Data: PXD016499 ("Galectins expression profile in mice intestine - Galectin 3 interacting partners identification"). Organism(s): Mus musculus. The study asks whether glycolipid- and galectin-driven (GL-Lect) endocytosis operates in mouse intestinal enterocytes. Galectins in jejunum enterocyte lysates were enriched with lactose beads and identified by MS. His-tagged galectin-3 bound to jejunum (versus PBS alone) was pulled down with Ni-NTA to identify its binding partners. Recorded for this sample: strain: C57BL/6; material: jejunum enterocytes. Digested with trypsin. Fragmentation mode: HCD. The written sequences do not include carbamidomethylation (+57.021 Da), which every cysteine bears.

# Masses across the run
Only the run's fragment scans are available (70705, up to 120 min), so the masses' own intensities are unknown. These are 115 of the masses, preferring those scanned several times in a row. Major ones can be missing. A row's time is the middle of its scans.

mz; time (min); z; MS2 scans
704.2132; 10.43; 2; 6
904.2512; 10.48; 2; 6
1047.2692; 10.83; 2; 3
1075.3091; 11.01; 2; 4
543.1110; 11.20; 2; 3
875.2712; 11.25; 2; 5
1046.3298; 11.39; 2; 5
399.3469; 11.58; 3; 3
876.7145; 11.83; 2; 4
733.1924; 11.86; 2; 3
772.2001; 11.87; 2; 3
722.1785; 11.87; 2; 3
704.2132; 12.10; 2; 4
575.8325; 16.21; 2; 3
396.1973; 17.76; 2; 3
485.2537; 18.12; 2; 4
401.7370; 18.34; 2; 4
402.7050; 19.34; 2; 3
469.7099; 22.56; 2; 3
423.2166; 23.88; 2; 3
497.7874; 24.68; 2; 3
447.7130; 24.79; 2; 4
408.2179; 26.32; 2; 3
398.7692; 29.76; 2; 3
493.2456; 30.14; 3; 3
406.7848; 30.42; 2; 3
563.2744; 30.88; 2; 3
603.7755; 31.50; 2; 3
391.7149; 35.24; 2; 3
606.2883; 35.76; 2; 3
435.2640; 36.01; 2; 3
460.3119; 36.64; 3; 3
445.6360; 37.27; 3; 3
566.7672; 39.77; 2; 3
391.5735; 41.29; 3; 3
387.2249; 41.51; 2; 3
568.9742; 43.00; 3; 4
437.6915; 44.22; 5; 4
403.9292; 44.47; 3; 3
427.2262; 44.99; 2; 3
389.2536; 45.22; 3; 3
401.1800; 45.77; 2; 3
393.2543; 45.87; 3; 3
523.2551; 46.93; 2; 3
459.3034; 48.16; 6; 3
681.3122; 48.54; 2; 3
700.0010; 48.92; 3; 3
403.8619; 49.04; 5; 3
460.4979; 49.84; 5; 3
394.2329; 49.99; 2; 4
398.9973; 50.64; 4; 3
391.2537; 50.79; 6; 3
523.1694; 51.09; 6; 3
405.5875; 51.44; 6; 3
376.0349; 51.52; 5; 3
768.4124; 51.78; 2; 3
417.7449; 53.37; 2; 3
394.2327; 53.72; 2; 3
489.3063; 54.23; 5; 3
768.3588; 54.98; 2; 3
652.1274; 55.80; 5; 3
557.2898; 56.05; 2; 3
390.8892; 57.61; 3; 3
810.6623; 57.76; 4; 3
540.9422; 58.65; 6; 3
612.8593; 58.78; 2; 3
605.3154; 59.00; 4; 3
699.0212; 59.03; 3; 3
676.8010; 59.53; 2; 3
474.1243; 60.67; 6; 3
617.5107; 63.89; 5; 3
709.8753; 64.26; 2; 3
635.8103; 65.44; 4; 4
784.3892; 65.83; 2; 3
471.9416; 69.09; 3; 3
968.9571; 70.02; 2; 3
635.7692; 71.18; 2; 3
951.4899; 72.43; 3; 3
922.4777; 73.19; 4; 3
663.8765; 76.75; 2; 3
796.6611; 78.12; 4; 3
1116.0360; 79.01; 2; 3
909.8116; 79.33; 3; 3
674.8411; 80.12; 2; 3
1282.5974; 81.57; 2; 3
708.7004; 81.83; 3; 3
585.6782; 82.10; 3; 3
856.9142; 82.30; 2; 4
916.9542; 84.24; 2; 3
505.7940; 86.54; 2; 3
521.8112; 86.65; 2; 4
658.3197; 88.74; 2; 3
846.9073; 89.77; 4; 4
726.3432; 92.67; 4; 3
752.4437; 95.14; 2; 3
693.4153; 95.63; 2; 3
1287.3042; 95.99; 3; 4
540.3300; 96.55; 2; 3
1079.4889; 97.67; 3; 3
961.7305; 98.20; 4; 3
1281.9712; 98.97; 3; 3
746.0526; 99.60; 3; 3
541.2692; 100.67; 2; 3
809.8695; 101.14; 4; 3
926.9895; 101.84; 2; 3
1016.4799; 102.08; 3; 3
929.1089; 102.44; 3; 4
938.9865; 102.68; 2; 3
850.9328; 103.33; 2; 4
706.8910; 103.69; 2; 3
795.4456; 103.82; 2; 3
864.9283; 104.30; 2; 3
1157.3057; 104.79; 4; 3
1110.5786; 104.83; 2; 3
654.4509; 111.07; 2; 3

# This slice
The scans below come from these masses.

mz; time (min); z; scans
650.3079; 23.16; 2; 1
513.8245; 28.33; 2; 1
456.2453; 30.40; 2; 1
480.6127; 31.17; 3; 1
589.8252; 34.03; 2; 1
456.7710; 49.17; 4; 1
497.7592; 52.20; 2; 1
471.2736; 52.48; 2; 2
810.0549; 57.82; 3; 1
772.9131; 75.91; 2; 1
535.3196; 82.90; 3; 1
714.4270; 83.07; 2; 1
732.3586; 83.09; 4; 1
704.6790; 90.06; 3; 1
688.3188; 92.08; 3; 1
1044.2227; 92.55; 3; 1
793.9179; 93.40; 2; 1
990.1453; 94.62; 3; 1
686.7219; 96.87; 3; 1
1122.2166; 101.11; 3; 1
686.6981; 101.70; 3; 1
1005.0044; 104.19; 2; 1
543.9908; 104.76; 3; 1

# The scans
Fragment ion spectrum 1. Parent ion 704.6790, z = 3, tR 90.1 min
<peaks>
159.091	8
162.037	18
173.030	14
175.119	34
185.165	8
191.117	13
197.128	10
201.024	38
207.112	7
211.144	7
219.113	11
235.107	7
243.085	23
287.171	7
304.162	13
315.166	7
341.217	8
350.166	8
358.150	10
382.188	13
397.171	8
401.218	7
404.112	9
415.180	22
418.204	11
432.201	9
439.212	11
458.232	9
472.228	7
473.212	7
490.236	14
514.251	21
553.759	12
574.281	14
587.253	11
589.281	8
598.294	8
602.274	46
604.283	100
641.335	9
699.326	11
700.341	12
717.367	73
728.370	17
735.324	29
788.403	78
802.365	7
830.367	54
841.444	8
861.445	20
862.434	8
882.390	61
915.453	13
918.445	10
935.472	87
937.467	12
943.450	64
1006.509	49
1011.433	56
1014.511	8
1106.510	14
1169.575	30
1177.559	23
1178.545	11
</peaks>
Identified fragments: y1 +R 175.119, y2 +E 304.162, y3 +W 490.236, y4 +N 604.283, y5 +L 717.367, y6 +A 788.403, y7 +F 935.472, y8 +A 1006.509, y9 +Y 1169.575, b3 +MIH 382.188, b4 +G 439.212, b5 +Y 602.274, b6 +P 699.326, b6++ 350.166, b7 +M 830.367, b8 +I 943.450, b8++ 472.228, b9 +Y 1106.510, b9++ 553.759, b10 +A 1177.559, b10++ 589.281, y3-NH3 473.212, y4-NH3 587.253, y5-NH3 700.341, y7-NH3 918.445, a5 574.281, a8 915.453, AF-CO internal 191.117, YA-CO internal 207.112, AF internal 219.113, YA internal 235.107, HGY internal 358.150, immonium W 159.091
Candidates, best first:
  MIHGYPMIYAFALNWER - 0.99

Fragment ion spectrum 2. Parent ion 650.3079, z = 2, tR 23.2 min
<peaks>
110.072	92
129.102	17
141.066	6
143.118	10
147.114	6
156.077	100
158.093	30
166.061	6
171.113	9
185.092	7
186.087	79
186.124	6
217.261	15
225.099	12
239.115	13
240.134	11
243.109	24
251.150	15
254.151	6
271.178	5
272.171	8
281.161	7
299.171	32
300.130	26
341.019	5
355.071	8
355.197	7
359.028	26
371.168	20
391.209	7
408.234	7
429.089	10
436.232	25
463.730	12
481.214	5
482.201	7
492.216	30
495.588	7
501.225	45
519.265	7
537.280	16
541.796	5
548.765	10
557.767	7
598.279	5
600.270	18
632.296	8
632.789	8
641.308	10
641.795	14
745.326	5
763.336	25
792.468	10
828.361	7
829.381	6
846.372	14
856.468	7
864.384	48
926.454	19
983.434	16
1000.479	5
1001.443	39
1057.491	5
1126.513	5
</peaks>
Identified fragments: y1 +H 156.077, y2 +S 243.109, y3 +G 300.130, y4 +A 371.168, y6 +TQ 600.270, y7 +Y 763.336, y8 +T 864.384, y9 +H 1001.443, y9++ 501.225, y10++ +I 557.767, b2 +NA 186.087, b3 +I 299.171, b4 +H 436.232, b5 +T 537.280, b9 1000.479, y2-H2O 225.099, y5-H2O 481.214, y5-NH3 482.201, y7-H2O 745.326, y8-H2O 846.372, y9-H2O 983.434, y9-H2O++ 492.216, y10-H2O++ 548.765, b3-H2O 281.161, b5-H2O 519.265, a2 158.093, a3 271.178, a4 408.234, parent-H2O++ 641.308, parent-NH3++ 641.795, HT internal 239.115, IH internal 251.150, immonium H 110.072
Candidates, best first:
  NAIHTYTQAGSH - 0.99

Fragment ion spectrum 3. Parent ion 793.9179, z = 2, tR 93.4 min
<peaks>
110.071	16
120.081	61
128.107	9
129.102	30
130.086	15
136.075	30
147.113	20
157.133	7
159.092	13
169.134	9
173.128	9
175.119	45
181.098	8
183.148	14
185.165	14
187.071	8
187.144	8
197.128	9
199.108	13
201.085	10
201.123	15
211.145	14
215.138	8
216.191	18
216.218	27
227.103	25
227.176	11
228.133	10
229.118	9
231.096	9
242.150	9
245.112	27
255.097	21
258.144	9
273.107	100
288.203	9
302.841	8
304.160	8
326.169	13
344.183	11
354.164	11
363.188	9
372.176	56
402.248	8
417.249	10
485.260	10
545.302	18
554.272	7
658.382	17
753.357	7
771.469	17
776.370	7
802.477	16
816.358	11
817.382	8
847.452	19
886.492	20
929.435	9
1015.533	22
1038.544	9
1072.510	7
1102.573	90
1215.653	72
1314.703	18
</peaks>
Identified fragments: y1 +R 175.119, y2 +E 304.160, y3 +I 417.249, y4 +Q 545.302, y5 +L 658.382, y6 +L 771.469, y7 +D 886.492, y8 +E 1015.533, y9 +S 1102.573, y10 +L 1215.653, y11 +V 1314.703, b2 +[+42.0106]-TE 273.107, b3 +V 372.176, b4 +L 485.260, b7 +SED 816.358, b8 +L 929.435, b2-H2O 255.097, b3-H2O 354.164, b5-H2O 554.272, a2 245.112, a3 344.183, LS-CO internal 173.128, LS internal 201.123, LL internal 227.176, EV internal 229.118, LQ internal 242.150
Candidates, best first:
  [+42.0106]-TEVLSEDLLQIER - 0.85

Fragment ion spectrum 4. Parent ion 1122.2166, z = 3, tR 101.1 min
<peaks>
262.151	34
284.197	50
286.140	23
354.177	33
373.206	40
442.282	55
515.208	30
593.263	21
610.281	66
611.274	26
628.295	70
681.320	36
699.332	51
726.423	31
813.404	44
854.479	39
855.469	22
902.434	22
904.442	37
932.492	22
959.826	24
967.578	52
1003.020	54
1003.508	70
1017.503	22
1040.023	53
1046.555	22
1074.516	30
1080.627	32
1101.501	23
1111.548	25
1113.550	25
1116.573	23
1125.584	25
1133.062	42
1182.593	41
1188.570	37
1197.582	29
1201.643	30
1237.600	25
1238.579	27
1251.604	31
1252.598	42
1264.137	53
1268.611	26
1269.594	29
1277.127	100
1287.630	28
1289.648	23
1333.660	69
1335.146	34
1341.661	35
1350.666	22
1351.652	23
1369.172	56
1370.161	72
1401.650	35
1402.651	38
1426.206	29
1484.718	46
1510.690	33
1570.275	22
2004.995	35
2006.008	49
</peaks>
Identified fragments: y4 442.282, y7 +NGL 726.423, y8 +Q 854.479, y9 +L 967.578, y19++ 1040.023, y20++ +W 1133.062, y22++ +CQ 1277.127, y23++ +I 1333.660, y24++ +A 1369.172, b5 515.208, b6 +L 628.295, b7 +A 699.332, b27++ 1510.690, y18-NH3 2004.995, y18-NH3++ 1003.020, y21-NH3++ 1188.570, y22-NH3++ 1268.611, b6-H2O 610.281, b6-NH3 611.274, b7-H2O 681.320, y18-NH3 13C 2006.008
Candidates, best first:
  [+42.0106]-ETGANLAICQWGFDDEANHLLLQNGLPAVR - 0.35

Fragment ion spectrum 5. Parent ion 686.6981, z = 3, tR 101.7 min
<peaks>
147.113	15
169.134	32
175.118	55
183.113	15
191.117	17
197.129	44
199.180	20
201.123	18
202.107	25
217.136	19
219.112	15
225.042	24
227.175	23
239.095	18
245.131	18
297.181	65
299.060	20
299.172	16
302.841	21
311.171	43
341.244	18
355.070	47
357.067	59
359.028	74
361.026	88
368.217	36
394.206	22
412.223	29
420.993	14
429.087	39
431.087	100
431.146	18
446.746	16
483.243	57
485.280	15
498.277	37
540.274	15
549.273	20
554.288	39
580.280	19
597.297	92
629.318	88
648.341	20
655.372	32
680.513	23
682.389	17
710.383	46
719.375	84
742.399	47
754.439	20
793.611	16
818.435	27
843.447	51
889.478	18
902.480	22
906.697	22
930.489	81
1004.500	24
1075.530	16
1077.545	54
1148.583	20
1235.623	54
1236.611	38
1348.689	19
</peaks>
Identified fragments: y1 +R 175.118, y4 +SVH 498.277, y5 +M 629.318, y6 +I 742.399, y7 +T 843.447, y8 +S 930.489, y9 +F 1077.545, y10 +A 1148.583, y11 +S 1235.623, y12 +I 1348.689, b2 +[+26.0157]-LG 197.129, b3 +N 311.171, b4 +T 412.223, b5 +Q 540.274, b6 +G 597.297, b7 +I 710.383, b4-H2O 394.206, b6-NH3 580.280, a2 169.134, a7 682.389, QGI internal 299.172
Candidates, best first:
  [+26.0157]-LGNTQGIISAFSTIMSVHR - 0.90

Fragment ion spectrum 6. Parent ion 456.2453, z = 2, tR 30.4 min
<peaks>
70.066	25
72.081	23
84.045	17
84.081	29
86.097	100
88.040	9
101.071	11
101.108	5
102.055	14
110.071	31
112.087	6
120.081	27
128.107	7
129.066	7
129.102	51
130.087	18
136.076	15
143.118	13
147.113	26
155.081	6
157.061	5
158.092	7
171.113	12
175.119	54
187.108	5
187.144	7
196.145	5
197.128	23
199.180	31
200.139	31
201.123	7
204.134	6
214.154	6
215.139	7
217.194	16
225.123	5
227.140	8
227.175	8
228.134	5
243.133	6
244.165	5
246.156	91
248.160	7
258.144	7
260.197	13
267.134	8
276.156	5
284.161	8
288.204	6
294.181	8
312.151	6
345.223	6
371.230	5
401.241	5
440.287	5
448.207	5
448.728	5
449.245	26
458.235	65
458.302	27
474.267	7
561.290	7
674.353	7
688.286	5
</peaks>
Identified fragments: nothing assigned
Candidates, best first: unassigned

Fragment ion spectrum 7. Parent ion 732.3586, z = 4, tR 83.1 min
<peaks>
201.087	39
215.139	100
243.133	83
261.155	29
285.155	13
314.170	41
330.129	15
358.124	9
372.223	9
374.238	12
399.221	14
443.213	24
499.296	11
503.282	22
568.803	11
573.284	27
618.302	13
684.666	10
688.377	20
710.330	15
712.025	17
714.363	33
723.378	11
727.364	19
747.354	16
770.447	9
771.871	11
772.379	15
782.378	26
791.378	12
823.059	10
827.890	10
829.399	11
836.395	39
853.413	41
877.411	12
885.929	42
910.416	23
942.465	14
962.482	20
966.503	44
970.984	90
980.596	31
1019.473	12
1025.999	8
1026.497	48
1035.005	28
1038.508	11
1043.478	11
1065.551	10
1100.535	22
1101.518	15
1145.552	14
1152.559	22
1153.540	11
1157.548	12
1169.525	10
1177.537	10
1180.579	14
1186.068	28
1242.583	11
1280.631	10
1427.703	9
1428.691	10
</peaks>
Identified fragments: y2 +NK 261.155, y3 +I 374.238, y4 +E 503.282, y5 +D 618.302, y6 +E 747.354, y7 +Y 910.416, y8 +K 1038.508, y9 +N 1152.559, y10 +K 1280.631, y11 +F 1427.703, y11++ 714.363, y12++ +D 771.871, y13++ +E 836.395, y14++ +V 885.929, y15++ +L 942.465, y16++ +G 970.984, y17++ +Q 1035.005, y18++ +M 1100.535, y19++ +N 1157.548, y20++ +G 1186.068, y21++ +L 1242.583, b2 +LE 243.133, b3 +A 314.170, b4 +E 443.213, b7 +LGN 727.364, b10 +MQG 1043.478, y13-NH3++ 827.890, y14-NH3++ 877.411, y16-NH3++ 962.482, y17-H2O++ 1025.999, y17-NH3++ 1026.497, y20-NH3++ 1177.537, b7-NH3 710.330, a2 215.139, EA internal 201.087, LGN internal 285.155, EAE internal 330.129, y12++ 13C 772.379
Candidates, best first:
  LEAELGNMQGLVEDFKNKYEDEINK - 0.99
Apparently also in the isolation window: LAVDVIASSFGQTR, 2+, precursor 732.40. Ions: b4 399.221, y7 782.378, y8 853.413, y9 966.503

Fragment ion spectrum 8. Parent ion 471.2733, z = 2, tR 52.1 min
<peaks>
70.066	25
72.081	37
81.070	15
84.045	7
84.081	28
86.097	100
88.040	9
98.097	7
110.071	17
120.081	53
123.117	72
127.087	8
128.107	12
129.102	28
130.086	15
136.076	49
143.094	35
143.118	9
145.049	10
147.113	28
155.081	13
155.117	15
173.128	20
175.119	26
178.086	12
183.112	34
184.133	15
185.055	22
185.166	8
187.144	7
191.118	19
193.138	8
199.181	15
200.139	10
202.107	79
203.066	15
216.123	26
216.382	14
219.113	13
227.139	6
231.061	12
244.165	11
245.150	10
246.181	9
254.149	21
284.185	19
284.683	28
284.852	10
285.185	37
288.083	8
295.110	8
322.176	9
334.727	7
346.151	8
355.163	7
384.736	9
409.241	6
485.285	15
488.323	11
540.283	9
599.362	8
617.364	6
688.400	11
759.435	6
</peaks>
Identified fragments: y1 +R 175.119, y4 +IIS 488.323, y5 +E 617.364, y6 +A 688.400, y7 +A 759.435, b2 +[+26.0157]-VG 183.112, b3 +A 254.149, a1 98.097, a2 155.117, immonium V 72.081, immonium E-H2O 84.045, immonium L/I 86.097
Candidates, best first:
  [+26.0157]-VGAAEIISR - 0.50

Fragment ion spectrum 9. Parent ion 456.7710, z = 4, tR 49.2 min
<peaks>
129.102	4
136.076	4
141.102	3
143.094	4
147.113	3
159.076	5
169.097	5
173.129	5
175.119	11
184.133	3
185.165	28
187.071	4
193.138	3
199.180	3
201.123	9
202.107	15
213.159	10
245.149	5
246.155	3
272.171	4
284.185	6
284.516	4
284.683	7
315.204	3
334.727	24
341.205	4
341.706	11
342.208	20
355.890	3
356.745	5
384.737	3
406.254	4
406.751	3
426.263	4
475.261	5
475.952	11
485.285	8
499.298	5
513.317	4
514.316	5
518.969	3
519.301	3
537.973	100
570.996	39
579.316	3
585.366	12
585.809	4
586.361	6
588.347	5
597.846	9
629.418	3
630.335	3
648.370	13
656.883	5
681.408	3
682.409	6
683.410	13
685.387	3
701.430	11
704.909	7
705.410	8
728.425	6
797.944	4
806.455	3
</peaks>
Identified fragments: y1 +R 175.119, y4 +PQV 499.298, y7++ +PVR 426.263, y11++ 656.883, y12+++ +L 475.952, y13+++ +E 518.969, y14++ +G 806.455, y14+++ 537.973, y15+++ +V 570.996, b2 +IV 213.159, y10-NH3++ 597.846, y11-NH3++ 648.370, y12-NH3++ 704.909, y14-NH3++ 797.944, a2 185.165, TG internal 159.076, GE internal 187.071, y13+++ 13C 519.301, y12-NH3++ 13C 705.410
Candidates, best first:
  IVGELTGFRPVRPQVR - 0.99

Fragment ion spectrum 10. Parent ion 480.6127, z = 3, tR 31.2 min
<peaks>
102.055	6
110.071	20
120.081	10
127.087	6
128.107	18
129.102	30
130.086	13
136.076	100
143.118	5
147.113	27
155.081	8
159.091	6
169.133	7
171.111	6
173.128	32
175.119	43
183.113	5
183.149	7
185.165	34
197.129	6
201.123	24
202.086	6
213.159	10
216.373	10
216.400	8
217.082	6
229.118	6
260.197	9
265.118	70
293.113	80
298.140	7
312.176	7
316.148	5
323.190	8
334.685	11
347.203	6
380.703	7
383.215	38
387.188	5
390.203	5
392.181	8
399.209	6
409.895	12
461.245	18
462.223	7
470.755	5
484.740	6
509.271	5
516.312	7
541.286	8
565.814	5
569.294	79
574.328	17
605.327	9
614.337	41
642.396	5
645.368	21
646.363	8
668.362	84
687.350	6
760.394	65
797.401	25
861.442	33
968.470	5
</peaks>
Identified fragments: y1 +K 147.113, y2 +L 260.197, y8++ 509.271, y9++ +L 565.814, y10++ +P 614.337, y10+++ 409.895, b2 +VI 213.159, y1-H2O 129.102, y1-NH3 130.086, y10-H2O++ 605.327, a2 185.165, immonium E 102.055
Candidates, best first:
  VIPLDRDNKELK - 0.85
Apparently also in the isolation window: VTDALNATR, 2+, precursor 480.76. Ions: y1 175.119, b2 201.123, b3 316.148, y3 347.203, b4 387.188, y4 461.245, y5 574.328, y6 645.368, y7 760.394, y8 861.442

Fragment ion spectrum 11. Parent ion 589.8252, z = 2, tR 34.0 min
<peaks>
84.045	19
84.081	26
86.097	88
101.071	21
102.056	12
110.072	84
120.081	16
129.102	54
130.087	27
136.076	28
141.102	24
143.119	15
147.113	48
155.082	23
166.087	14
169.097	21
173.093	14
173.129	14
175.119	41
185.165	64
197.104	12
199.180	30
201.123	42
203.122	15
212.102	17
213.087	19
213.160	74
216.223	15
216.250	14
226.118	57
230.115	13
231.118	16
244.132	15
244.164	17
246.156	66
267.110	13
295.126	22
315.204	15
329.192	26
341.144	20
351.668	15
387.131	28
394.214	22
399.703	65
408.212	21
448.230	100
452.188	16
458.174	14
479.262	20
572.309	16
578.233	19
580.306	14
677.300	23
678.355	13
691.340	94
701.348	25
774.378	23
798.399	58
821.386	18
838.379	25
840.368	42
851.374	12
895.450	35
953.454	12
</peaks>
Identified fragments: y1 +K 147.113, y6 701.348, y7 +P 798.399, y7++ 399.703, y8 +P 895.450, y8++ 448.230, b2 +VL 213.160, y1-H2O 129.102, y1-NH3 130.087, a2 185.165, immonium E-H2O 84.045, immonium K-NH3 84.081, immonium L/I 86.097, immonium Q 101.071, immonium E 102.056
Candidates, best first:
  VLAPPPEEAQK - 0.99

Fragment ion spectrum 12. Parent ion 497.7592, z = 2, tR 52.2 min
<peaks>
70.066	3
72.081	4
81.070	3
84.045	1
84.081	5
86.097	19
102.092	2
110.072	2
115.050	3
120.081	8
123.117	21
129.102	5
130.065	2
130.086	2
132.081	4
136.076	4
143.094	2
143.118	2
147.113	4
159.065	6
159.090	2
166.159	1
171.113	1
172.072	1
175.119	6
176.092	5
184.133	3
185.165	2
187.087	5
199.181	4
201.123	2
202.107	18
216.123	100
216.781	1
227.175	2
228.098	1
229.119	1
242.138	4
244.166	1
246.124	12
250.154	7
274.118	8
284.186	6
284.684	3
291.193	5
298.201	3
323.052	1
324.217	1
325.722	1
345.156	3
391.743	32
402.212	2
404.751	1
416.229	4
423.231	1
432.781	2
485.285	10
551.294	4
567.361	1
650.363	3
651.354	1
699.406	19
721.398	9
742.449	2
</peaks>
Identified fragments: y1 +R 175.119, y3 +TF 423.231, y4 +Q 551.294, y5 +V 650.363, y6 +A 721.398, b2 +SW 274.118, b3 +A 345.156, a2 246.124, immonium V 72.081, immonium Q-NH3 84.045, immonium F 120.081, immonium W 159.090
Candidates, best first:
  SWAVQTFR - 0.90

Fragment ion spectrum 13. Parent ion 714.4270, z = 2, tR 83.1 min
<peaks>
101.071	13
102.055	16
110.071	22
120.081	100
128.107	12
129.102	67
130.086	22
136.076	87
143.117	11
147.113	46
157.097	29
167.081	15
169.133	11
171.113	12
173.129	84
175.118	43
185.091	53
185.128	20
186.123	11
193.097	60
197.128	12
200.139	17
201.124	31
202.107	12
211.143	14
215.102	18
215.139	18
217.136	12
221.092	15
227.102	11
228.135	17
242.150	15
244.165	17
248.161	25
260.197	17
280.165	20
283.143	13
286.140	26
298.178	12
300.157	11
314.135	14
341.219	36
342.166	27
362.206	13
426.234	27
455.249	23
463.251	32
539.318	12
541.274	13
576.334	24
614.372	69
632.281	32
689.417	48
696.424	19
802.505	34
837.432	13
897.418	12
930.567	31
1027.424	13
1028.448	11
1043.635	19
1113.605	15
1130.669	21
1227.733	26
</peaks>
Identified fragments: y1 +K 147.113, y2 +T 248.161, y3 +N 362.206, y4 +T 463.251, y5 +L 576.334, y6 +L 689.417, y7 +I 802.505, y8 +Q 930.567, y9 +L 1043.635, y10 +S 1130.669, y11 +P 1227.733, y11++ 614.372, b2 +SL 201.124, b3 +P 298.178, y1-H2O 129.102, y1-NH3 130.086, b3-H2O 280.165, a2 173.129, PSLQ internal 426.234, PSLQI internal 539.318, immonium Q 101.071
Candidates, best first:
  SLPSLQILLTNTK - 0.99

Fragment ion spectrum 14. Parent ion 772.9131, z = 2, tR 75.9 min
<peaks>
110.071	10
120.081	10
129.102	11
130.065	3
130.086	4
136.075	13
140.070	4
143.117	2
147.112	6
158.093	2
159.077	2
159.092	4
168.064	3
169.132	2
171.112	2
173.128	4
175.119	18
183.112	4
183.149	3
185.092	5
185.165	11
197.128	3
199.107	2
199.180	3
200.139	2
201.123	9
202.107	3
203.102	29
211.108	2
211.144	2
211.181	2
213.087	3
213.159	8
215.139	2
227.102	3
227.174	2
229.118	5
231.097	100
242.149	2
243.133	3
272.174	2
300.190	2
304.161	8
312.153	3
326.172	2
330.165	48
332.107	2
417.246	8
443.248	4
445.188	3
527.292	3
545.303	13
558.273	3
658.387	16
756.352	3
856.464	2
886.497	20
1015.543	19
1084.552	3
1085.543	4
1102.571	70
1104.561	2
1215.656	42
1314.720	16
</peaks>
Relative to scan 3, the neutral mass is about 42.01 Da lighter. The peaks in common include scan 3's y3, y4, y5, y7, y8, y9, y10 and y11. Shifted by that mass: scan 3's b2 to 231.097, b3 to 330.165, b4 to 443.248.
Identified fragments: y1 +R 175.119, y2 +E 304.161, y3 +I 417.246, y4 +Q 545.303, y5 +L 658.387, y7 +DL 886.497, y8 +E 1015.543, y9 +S 1102.571, y10 +L 1215.656, y11 +V 1314.720, b2 +TE 231.097, b3 +V 330.165, b4 +L 443.248, y1-NH3 158.093, y4-H2O 527.292, y9-H2O 1084.552, y9-NH3 1085.543, b2-H2O 213.087, b3-H2O 312.153, a2 203.102, LS-CO internal 173.128, LS-H2O internal 183.112, VL-CO internal 185.165, LL-CO internal 199.180, LS internal 201.123, EV-H2O internal 211.108, VL internal 213.159, IE-CO internal 215.139, LL internal 227.174, EV internal 229.118, LQ internal 242.149, IE internal 243.133, VLS internal 300.190, SED internal 332.107, LSED internal 445.188
Candidates, best first:
  TEVLSEDLLQIER - 0.99

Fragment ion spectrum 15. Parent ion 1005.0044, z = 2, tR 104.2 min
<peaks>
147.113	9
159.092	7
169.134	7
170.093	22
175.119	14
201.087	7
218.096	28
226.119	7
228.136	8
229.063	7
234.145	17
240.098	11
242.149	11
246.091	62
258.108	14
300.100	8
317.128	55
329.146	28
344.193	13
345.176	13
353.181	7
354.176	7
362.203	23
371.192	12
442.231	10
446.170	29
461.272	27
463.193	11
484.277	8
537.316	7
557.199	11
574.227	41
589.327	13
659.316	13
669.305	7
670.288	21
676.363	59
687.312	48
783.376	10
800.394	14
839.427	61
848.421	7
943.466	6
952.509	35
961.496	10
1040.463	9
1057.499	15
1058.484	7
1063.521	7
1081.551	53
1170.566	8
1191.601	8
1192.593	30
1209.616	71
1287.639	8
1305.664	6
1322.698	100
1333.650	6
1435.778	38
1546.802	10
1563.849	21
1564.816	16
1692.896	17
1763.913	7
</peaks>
Identified fragments: y1 +K 147.113, y2 +S 234.145, y3 +Q 362.203, y4 +V 461.272, y5 +Q 589.327, y6 +S 676.363, y7 +Y 839.427, y8 +I 952.509, y9 +E 1081.551, y10 +Q 1209.616, y11 +I 1322.698, y12 +I 1435.778, y13 +Q 1563.849, y14 +E 1692.896, y15 +A 1763.913, b2 +NM 246.091, b3 +A 317.128, b4 +E 446.170, b5 +Q 574.227, b6 +I 687.312, b7 +I 800.394, b9 +QE 1057.499, b11 +IY 1333.650, y3-H2O 344.193, y3-NH3 345.176, y10-H2O 1191.601, y10-NH3 1192.593, y11-NH3 1305.664, y13-NH3 1546.802, b2-NH3 229.063, b3-NH3 300.100, b5-NH3 557.199, b6-H2O 669.305, b6-NH3 670.288, b7-NH3 783.376, b9-NH3 1040.463, a2 218.096, a6 659.316, AE internal 201.087, QV internal 228.136, EQ-H2O internal 240.098, QI internal 242.149, EQ internal 258.108, AEQ internal 329.146, EQI-H2O internal 353.181, EQI internal 371.192, AEQI internal 442.231, EQII internal 484.277
Candidates, best first:
  NMAEQIIQEIYSQVQSK - 0.99

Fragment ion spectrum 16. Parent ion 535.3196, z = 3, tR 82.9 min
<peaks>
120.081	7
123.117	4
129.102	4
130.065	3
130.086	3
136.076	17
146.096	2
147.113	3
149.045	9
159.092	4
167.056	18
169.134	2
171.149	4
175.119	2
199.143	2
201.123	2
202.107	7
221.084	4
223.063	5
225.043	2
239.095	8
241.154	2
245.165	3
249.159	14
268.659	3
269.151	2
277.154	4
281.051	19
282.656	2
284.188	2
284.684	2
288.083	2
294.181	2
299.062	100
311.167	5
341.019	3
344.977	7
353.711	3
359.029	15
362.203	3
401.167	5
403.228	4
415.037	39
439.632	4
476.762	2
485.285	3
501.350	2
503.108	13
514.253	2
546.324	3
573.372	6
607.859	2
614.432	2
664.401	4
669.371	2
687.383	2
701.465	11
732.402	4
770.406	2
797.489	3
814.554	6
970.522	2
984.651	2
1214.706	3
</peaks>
Identified fragments: y1 +K 147.113, y4 +VVR 501.350, y5 +L 614.432, y6 +S 701.465, y7 +I 814.554, y9 +GL 984.651, y11 +DD 1214.706, y11++ 607.859, y12++ +I 664.401, b2 +IY 277.154, y1-H2O 129.102, y1-NH3 130.086, a2 249.159, immonium Y 136.076
Candidates, best first:
  IYIDDGLISLVVRK - 0.99

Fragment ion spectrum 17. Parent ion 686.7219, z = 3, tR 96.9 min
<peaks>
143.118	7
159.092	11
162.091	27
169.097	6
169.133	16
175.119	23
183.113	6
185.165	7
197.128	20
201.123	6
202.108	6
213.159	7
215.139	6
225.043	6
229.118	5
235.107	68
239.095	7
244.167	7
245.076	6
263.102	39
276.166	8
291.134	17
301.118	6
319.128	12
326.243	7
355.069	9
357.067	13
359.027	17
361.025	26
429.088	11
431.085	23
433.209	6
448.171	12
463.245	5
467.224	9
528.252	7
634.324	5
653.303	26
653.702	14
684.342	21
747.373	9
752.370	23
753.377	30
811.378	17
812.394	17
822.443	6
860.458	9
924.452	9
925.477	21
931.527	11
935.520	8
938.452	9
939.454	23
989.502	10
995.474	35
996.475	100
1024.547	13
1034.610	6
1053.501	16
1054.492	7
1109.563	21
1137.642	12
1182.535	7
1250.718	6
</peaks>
Identified fragments: y1 +R 175.119, y4 +HES 528.252, y6 +GV 684.342, y7 +Q 812.394, y8 +L 925.477, y8++ 463.245, y9 +V 1024.547, y10 +L 1137.642, y11 +L 1250.718, y17++ 931.527, y18+++ +P 653.702, b2 +VP 197.128, b10 1034.610, b3-H2O 276.166, a2 169.133
Candidates, best first:
  VPPAIAQMLLVLQGVHESR - 0.99
Apparently also in the isolation window: DFIGWVWYER, 2+, precursor 685.83. Ions: b2 263.102, b4 433.209, y3 467.224, y4 653.303, y5 752.370, y6 938.452, y7 995.474

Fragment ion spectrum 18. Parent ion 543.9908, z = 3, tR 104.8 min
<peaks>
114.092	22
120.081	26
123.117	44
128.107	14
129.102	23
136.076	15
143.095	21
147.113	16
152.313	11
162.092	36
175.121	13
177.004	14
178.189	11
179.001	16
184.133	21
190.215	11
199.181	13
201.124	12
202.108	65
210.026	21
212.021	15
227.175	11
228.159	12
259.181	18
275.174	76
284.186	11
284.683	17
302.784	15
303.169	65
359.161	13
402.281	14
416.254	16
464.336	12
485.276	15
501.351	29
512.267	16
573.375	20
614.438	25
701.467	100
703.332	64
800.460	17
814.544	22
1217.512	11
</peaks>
Relative to scan 16, the neutral mass is about 26.01 Da heavier. Shared peaks include that scan's y1, y4, y5, y6 and y7. Shifted by that mass: that scan's b2 to 303.169.
Identified fragments: y1 +K 147.113, y3 +VR 402.281, y4 +V 501.351, y5 +L 614.438, y6 +S 701.467, y7 +I 814.544, b2 +[+26.0157]-IY 303.169, b3 +I 416.254, b6 +DDG 703.332, y1-H2O 129.102, a2 275.174, LI-CO internal 199.181, IS internal 201.124, LI internal 227.175, immonium Y 136.076
Candidates, best first:
  [+26.0157]-IYIDDGLISLVVRK - 0.90

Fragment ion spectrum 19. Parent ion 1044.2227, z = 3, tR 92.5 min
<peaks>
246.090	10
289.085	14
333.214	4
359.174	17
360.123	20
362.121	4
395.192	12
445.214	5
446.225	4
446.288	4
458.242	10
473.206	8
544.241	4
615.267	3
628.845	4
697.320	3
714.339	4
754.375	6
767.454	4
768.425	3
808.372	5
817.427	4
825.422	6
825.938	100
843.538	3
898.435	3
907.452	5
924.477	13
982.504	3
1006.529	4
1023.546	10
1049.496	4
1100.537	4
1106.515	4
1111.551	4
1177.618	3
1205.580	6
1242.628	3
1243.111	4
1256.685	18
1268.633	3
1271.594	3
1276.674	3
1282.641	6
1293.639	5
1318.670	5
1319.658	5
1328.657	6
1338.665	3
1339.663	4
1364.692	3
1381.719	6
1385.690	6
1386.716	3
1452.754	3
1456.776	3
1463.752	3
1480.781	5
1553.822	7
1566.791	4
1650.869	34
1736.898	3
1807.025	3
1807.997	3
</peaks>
Identified fragments: y3 +SVK 333.214, y8 843.538, y12 1256.685, y12++ 628.845, y14 +AE 1456.776, y15 +P 1553.822, y16 +P 1650.869, y16++ 825.938, b2 +MN 246.090, b3 +I 359.174, b4 +V 458.242, b7 +PIV 767.454, b12 1282.641, b13 +V 1381.719, b14 +V 1480.781, y16-NH3++ 817.427, b13-NH3 1364.692, b14-NH3 1463.752, PPAE internal 395.192
Candidates, best first:
  MNIVPIVNTNDAVVPPAEPNSDLQGVISVK - 0.90

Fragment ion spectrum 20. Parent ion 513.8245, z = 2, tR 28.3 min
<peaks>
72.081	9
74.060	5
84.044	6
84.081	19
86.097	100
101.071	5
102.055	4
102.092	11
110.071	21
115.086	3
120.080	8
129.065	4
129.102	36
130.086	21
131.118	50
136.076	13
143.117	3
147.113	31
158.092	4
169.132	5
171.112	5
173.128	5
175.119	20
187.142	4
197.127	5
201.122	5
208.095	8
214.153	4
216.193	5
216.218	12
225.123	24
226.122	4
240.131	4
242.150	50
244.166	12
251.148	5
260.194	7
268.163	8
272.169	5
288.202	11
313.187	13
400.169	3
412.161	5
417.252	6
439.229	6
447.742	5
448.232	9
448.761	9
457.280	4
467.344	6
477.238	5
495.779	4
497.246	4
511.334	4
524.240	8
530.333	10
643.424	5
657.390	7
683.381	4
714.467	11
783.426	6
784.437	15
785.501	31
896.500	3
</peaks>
Identified fragments: y1 +K 147.113, y3 +NR 417.252, y4 +I 530.333, y5 +L 643.424, y6 +A 714.467, y7 +A 785.501, y8++ +Q 457.280, b2 +LQ 242.150, b3 +A 313.187, y1-H2O 129.102, y1-NH3 130.086, y8-NH3++ 448.761, b2-NH3 225.123, a2 214.153, immonium Q-NH3 84.044, immonium K-NH3 84.081, immonium L/I 86.097, immonium Q 101.071
Candidates, best first:
  LQAALINRK - 0.99

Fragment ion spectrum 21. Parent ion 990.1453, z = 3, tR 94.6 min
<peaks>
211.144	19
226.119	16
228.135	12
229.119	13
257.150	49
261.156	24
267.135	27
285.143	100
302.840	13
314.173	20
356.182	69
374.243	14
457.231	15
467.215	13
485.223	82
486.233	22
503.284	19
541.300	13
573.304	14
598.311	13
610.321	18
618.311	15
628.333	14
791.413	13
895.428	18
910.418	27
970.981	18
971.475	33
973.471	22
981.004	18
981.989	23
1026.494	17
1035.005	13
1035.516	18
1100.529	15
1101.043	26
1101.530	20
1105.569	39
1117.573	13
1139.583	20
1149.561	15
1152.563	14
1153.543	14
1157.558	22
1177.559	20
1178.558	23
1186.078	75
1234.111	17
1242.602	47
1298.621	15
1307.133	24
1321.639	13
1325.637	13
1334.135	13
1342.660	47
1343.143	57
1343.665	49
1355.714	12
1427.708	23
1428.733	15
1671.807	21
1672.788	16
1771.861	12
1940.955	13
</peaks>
Relative to scan 7, this peptide measures about 42.01 Da heavier. The peaks in common include that scan's y9, y11, y16++, y17++, y18++, y19++, y20++ and y21++. Moved by the same mass: that scan's b2 to 285.143, b3 to 356.182, b4 to 485.223.
Identified fragments: y2 +NK 261.156, y3 +I 374.243, y4 +E 503.284, y5 +D 618.311, y7 +YE 910.418, y9 +NK 1152.563, y11 +FK 1427.708, y13 +ED 1671.807, y16 +GLV 1940.955, y16++ 970.981, y17++ +Q 1035.005, y18++ +M 1100.529, y19++ +N 1157.558, y20++ +G 1186.078, y21++ +L 1242.602, y22++ +E 1307.133, y23++ +A 1342.660, b2 +[+42.0106]-LE 285.143, b3 +A 356.182, b4 +E 485.223, b5 +L 598.311, y17-NH3++ 1026.494, y20-NH3++ 1177.559, y21-NH3++ 1234.111, y22-NH3++ 1298.621, y23-NH3++ 1334.135, b2-H2O 267.135, b4-H2O 467.215, a2 257.150, a4 457.231, IN internal 228.135, VE internal 229.119, AEL internal 314.173, y16++ 13C 971.475, y17++ 13C 1035.516
Candidates, best first:
  [+42.0106]-LEAELGNMQGLVEDFKNKYEDEINK - 0.75

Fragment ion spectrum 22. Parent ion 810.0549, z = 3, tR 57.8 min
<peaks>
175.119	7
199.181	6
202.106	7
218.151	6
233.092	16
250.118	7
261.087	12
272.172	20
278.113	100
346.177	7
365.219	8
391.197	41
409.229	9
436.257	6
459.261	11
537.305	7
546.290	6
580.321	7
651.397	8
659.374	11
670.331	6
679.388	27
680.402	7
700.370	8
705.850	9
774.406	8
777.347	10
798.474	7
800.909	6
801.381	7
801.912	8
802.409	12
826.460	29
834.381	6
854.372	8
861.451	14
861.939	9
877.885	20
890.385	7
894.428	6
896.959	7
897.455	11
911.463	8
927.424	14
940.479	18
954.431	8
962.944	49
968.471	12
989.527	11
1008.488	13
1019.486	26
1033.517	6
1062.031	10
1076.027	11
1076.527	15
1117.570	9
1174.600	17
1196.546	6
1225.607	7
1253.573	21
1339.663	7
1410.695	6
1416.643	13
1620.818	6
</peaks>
Identified fragments: y2 +AK 218.151, y3 +F 365.219, y4 +A 436.257, y5 +T 537.305, y6 +Y 700.370, y10 1008.488, y12 +GM 1196.546, y13 +G 1253.573, y14 +Y 1416.643, y15++ +H 777.347, y16++ +N 834.381, y17++ +S 877.885, y18++ +V 927.424, y19++ +A 962.944, y20++ +I 1019.486, y21++ +L 1076.027, b2 +YN 278.113, b3 +L 391.197, y19-NH3++ 954.431, b2-NH3 261.087, a2 250.118, y21++ 13C 1076.527
Candidates, best first:
  YNLIAVSNHYGGMGGGHYTAFAK - 0.99

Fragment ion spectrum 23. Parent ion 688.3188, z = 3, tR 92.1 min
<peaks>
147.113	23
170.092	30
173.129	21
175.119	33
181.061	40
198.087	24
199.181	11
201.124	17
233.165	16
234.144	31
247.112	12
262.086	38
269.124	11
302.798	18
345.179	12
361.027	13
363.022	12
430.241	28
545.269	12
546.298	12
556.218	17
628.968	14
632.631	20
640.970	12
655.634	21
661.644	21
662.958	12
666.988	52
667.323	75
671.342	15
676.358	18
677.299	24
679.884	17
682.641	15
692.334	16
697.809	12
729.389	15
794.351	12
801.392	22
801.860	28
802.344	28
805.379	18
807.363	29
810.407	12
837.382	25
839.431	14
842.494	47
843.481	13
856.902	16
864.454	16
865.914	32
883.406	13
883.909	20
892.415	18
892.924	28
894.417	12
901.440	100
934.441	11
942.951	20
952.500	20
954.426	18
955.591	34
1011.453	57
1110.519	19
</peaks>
Relative to scan 15, this peptide measures about 53.94 Da heavier. Recurring here: that scan's y1, y2, y6, y7 and y8.
Identified fragments: y1 +K 147.113, y2 +S 234.144, y6 676.358, y7 +Y 839.431, y8 +I 952.500, y13++ 801.392, y14++ +E 865.914, y15++ +A 901.440, b2 +NM[+15.9949] 262.086, y3-NH3 345.179, y14-H2O++ 856.902, y15-H2O++ 892.415, y15-NH3++ 892.924, b2-CH4SO 198.087, b3-CH4SO 269.124, parent-CH4SO+++ 666.988, parent-NH3+++ 682.641, parent-CH4SO+++ 13C 667.323
Candidates, best first:
  NM[+15.9949]AEQIIQEIYSQVQSK, carrying a calcium ion in place of two protons (+37.947 Da) at an undetermined site - 0.90

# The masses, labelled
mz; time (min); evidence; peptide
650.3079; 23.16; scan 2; NAIHTYTQAGSH
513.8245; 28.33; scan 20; LQAALINRK
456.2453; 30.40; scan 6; unassigned
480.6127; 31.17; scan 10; VIPLDRDNKELK
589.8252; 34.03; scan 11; VLAPPPEEAQK
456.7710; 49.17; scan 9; IVGELTGFRPVRPQVR
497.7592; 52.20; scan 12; SWAVQTFR
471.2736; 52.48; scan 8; [+26.0157]-VGAAEIISR (uncertain)
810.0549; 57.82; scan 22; YNLIAVSNHYGGMGGGHYTAFAK
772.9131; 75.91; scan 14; TEVLSEDLLQIER
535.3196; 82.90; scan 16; IYIDDGLISLVVRK
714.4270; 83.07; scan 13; SLPSLQILLTNTK
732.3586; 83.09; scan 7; LEAELGNMQGLVEDFKNKYEDEINK
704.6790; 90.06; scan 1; MIHGYPMIYAFALNWER
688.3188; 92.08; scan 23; NM[+15.9949]AEQIIQEIYSQVQSK with a calcium ion in place of two protons (+37.947 Da); the site is not settled
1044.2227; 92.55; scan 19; MNIVPIVNTNDAVVPPAEPNSDLQGVISVK
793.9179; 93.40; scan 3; [+42.0106]-TEVLSEDLLQIER
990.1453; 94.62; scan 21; [+42.0106]-LEAELGNMQGLVEDFKNKYEDEINK (uncertain)
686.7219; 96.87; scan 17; VPPAIAQMLLVLQGVHESR
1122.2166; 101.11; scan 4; [+42.0106]-ETGANLAICQWGFDDEANHLLLQNGLPAVR (only a guess)
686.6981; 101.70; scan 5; [+26.0157]-LGNTQGIISAFSTIMSVHR
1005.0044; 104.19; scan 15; NMAEQIIQEIYSQVQSK
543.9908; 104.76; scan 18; [+26.0157]-IYIDDGLISLVVRK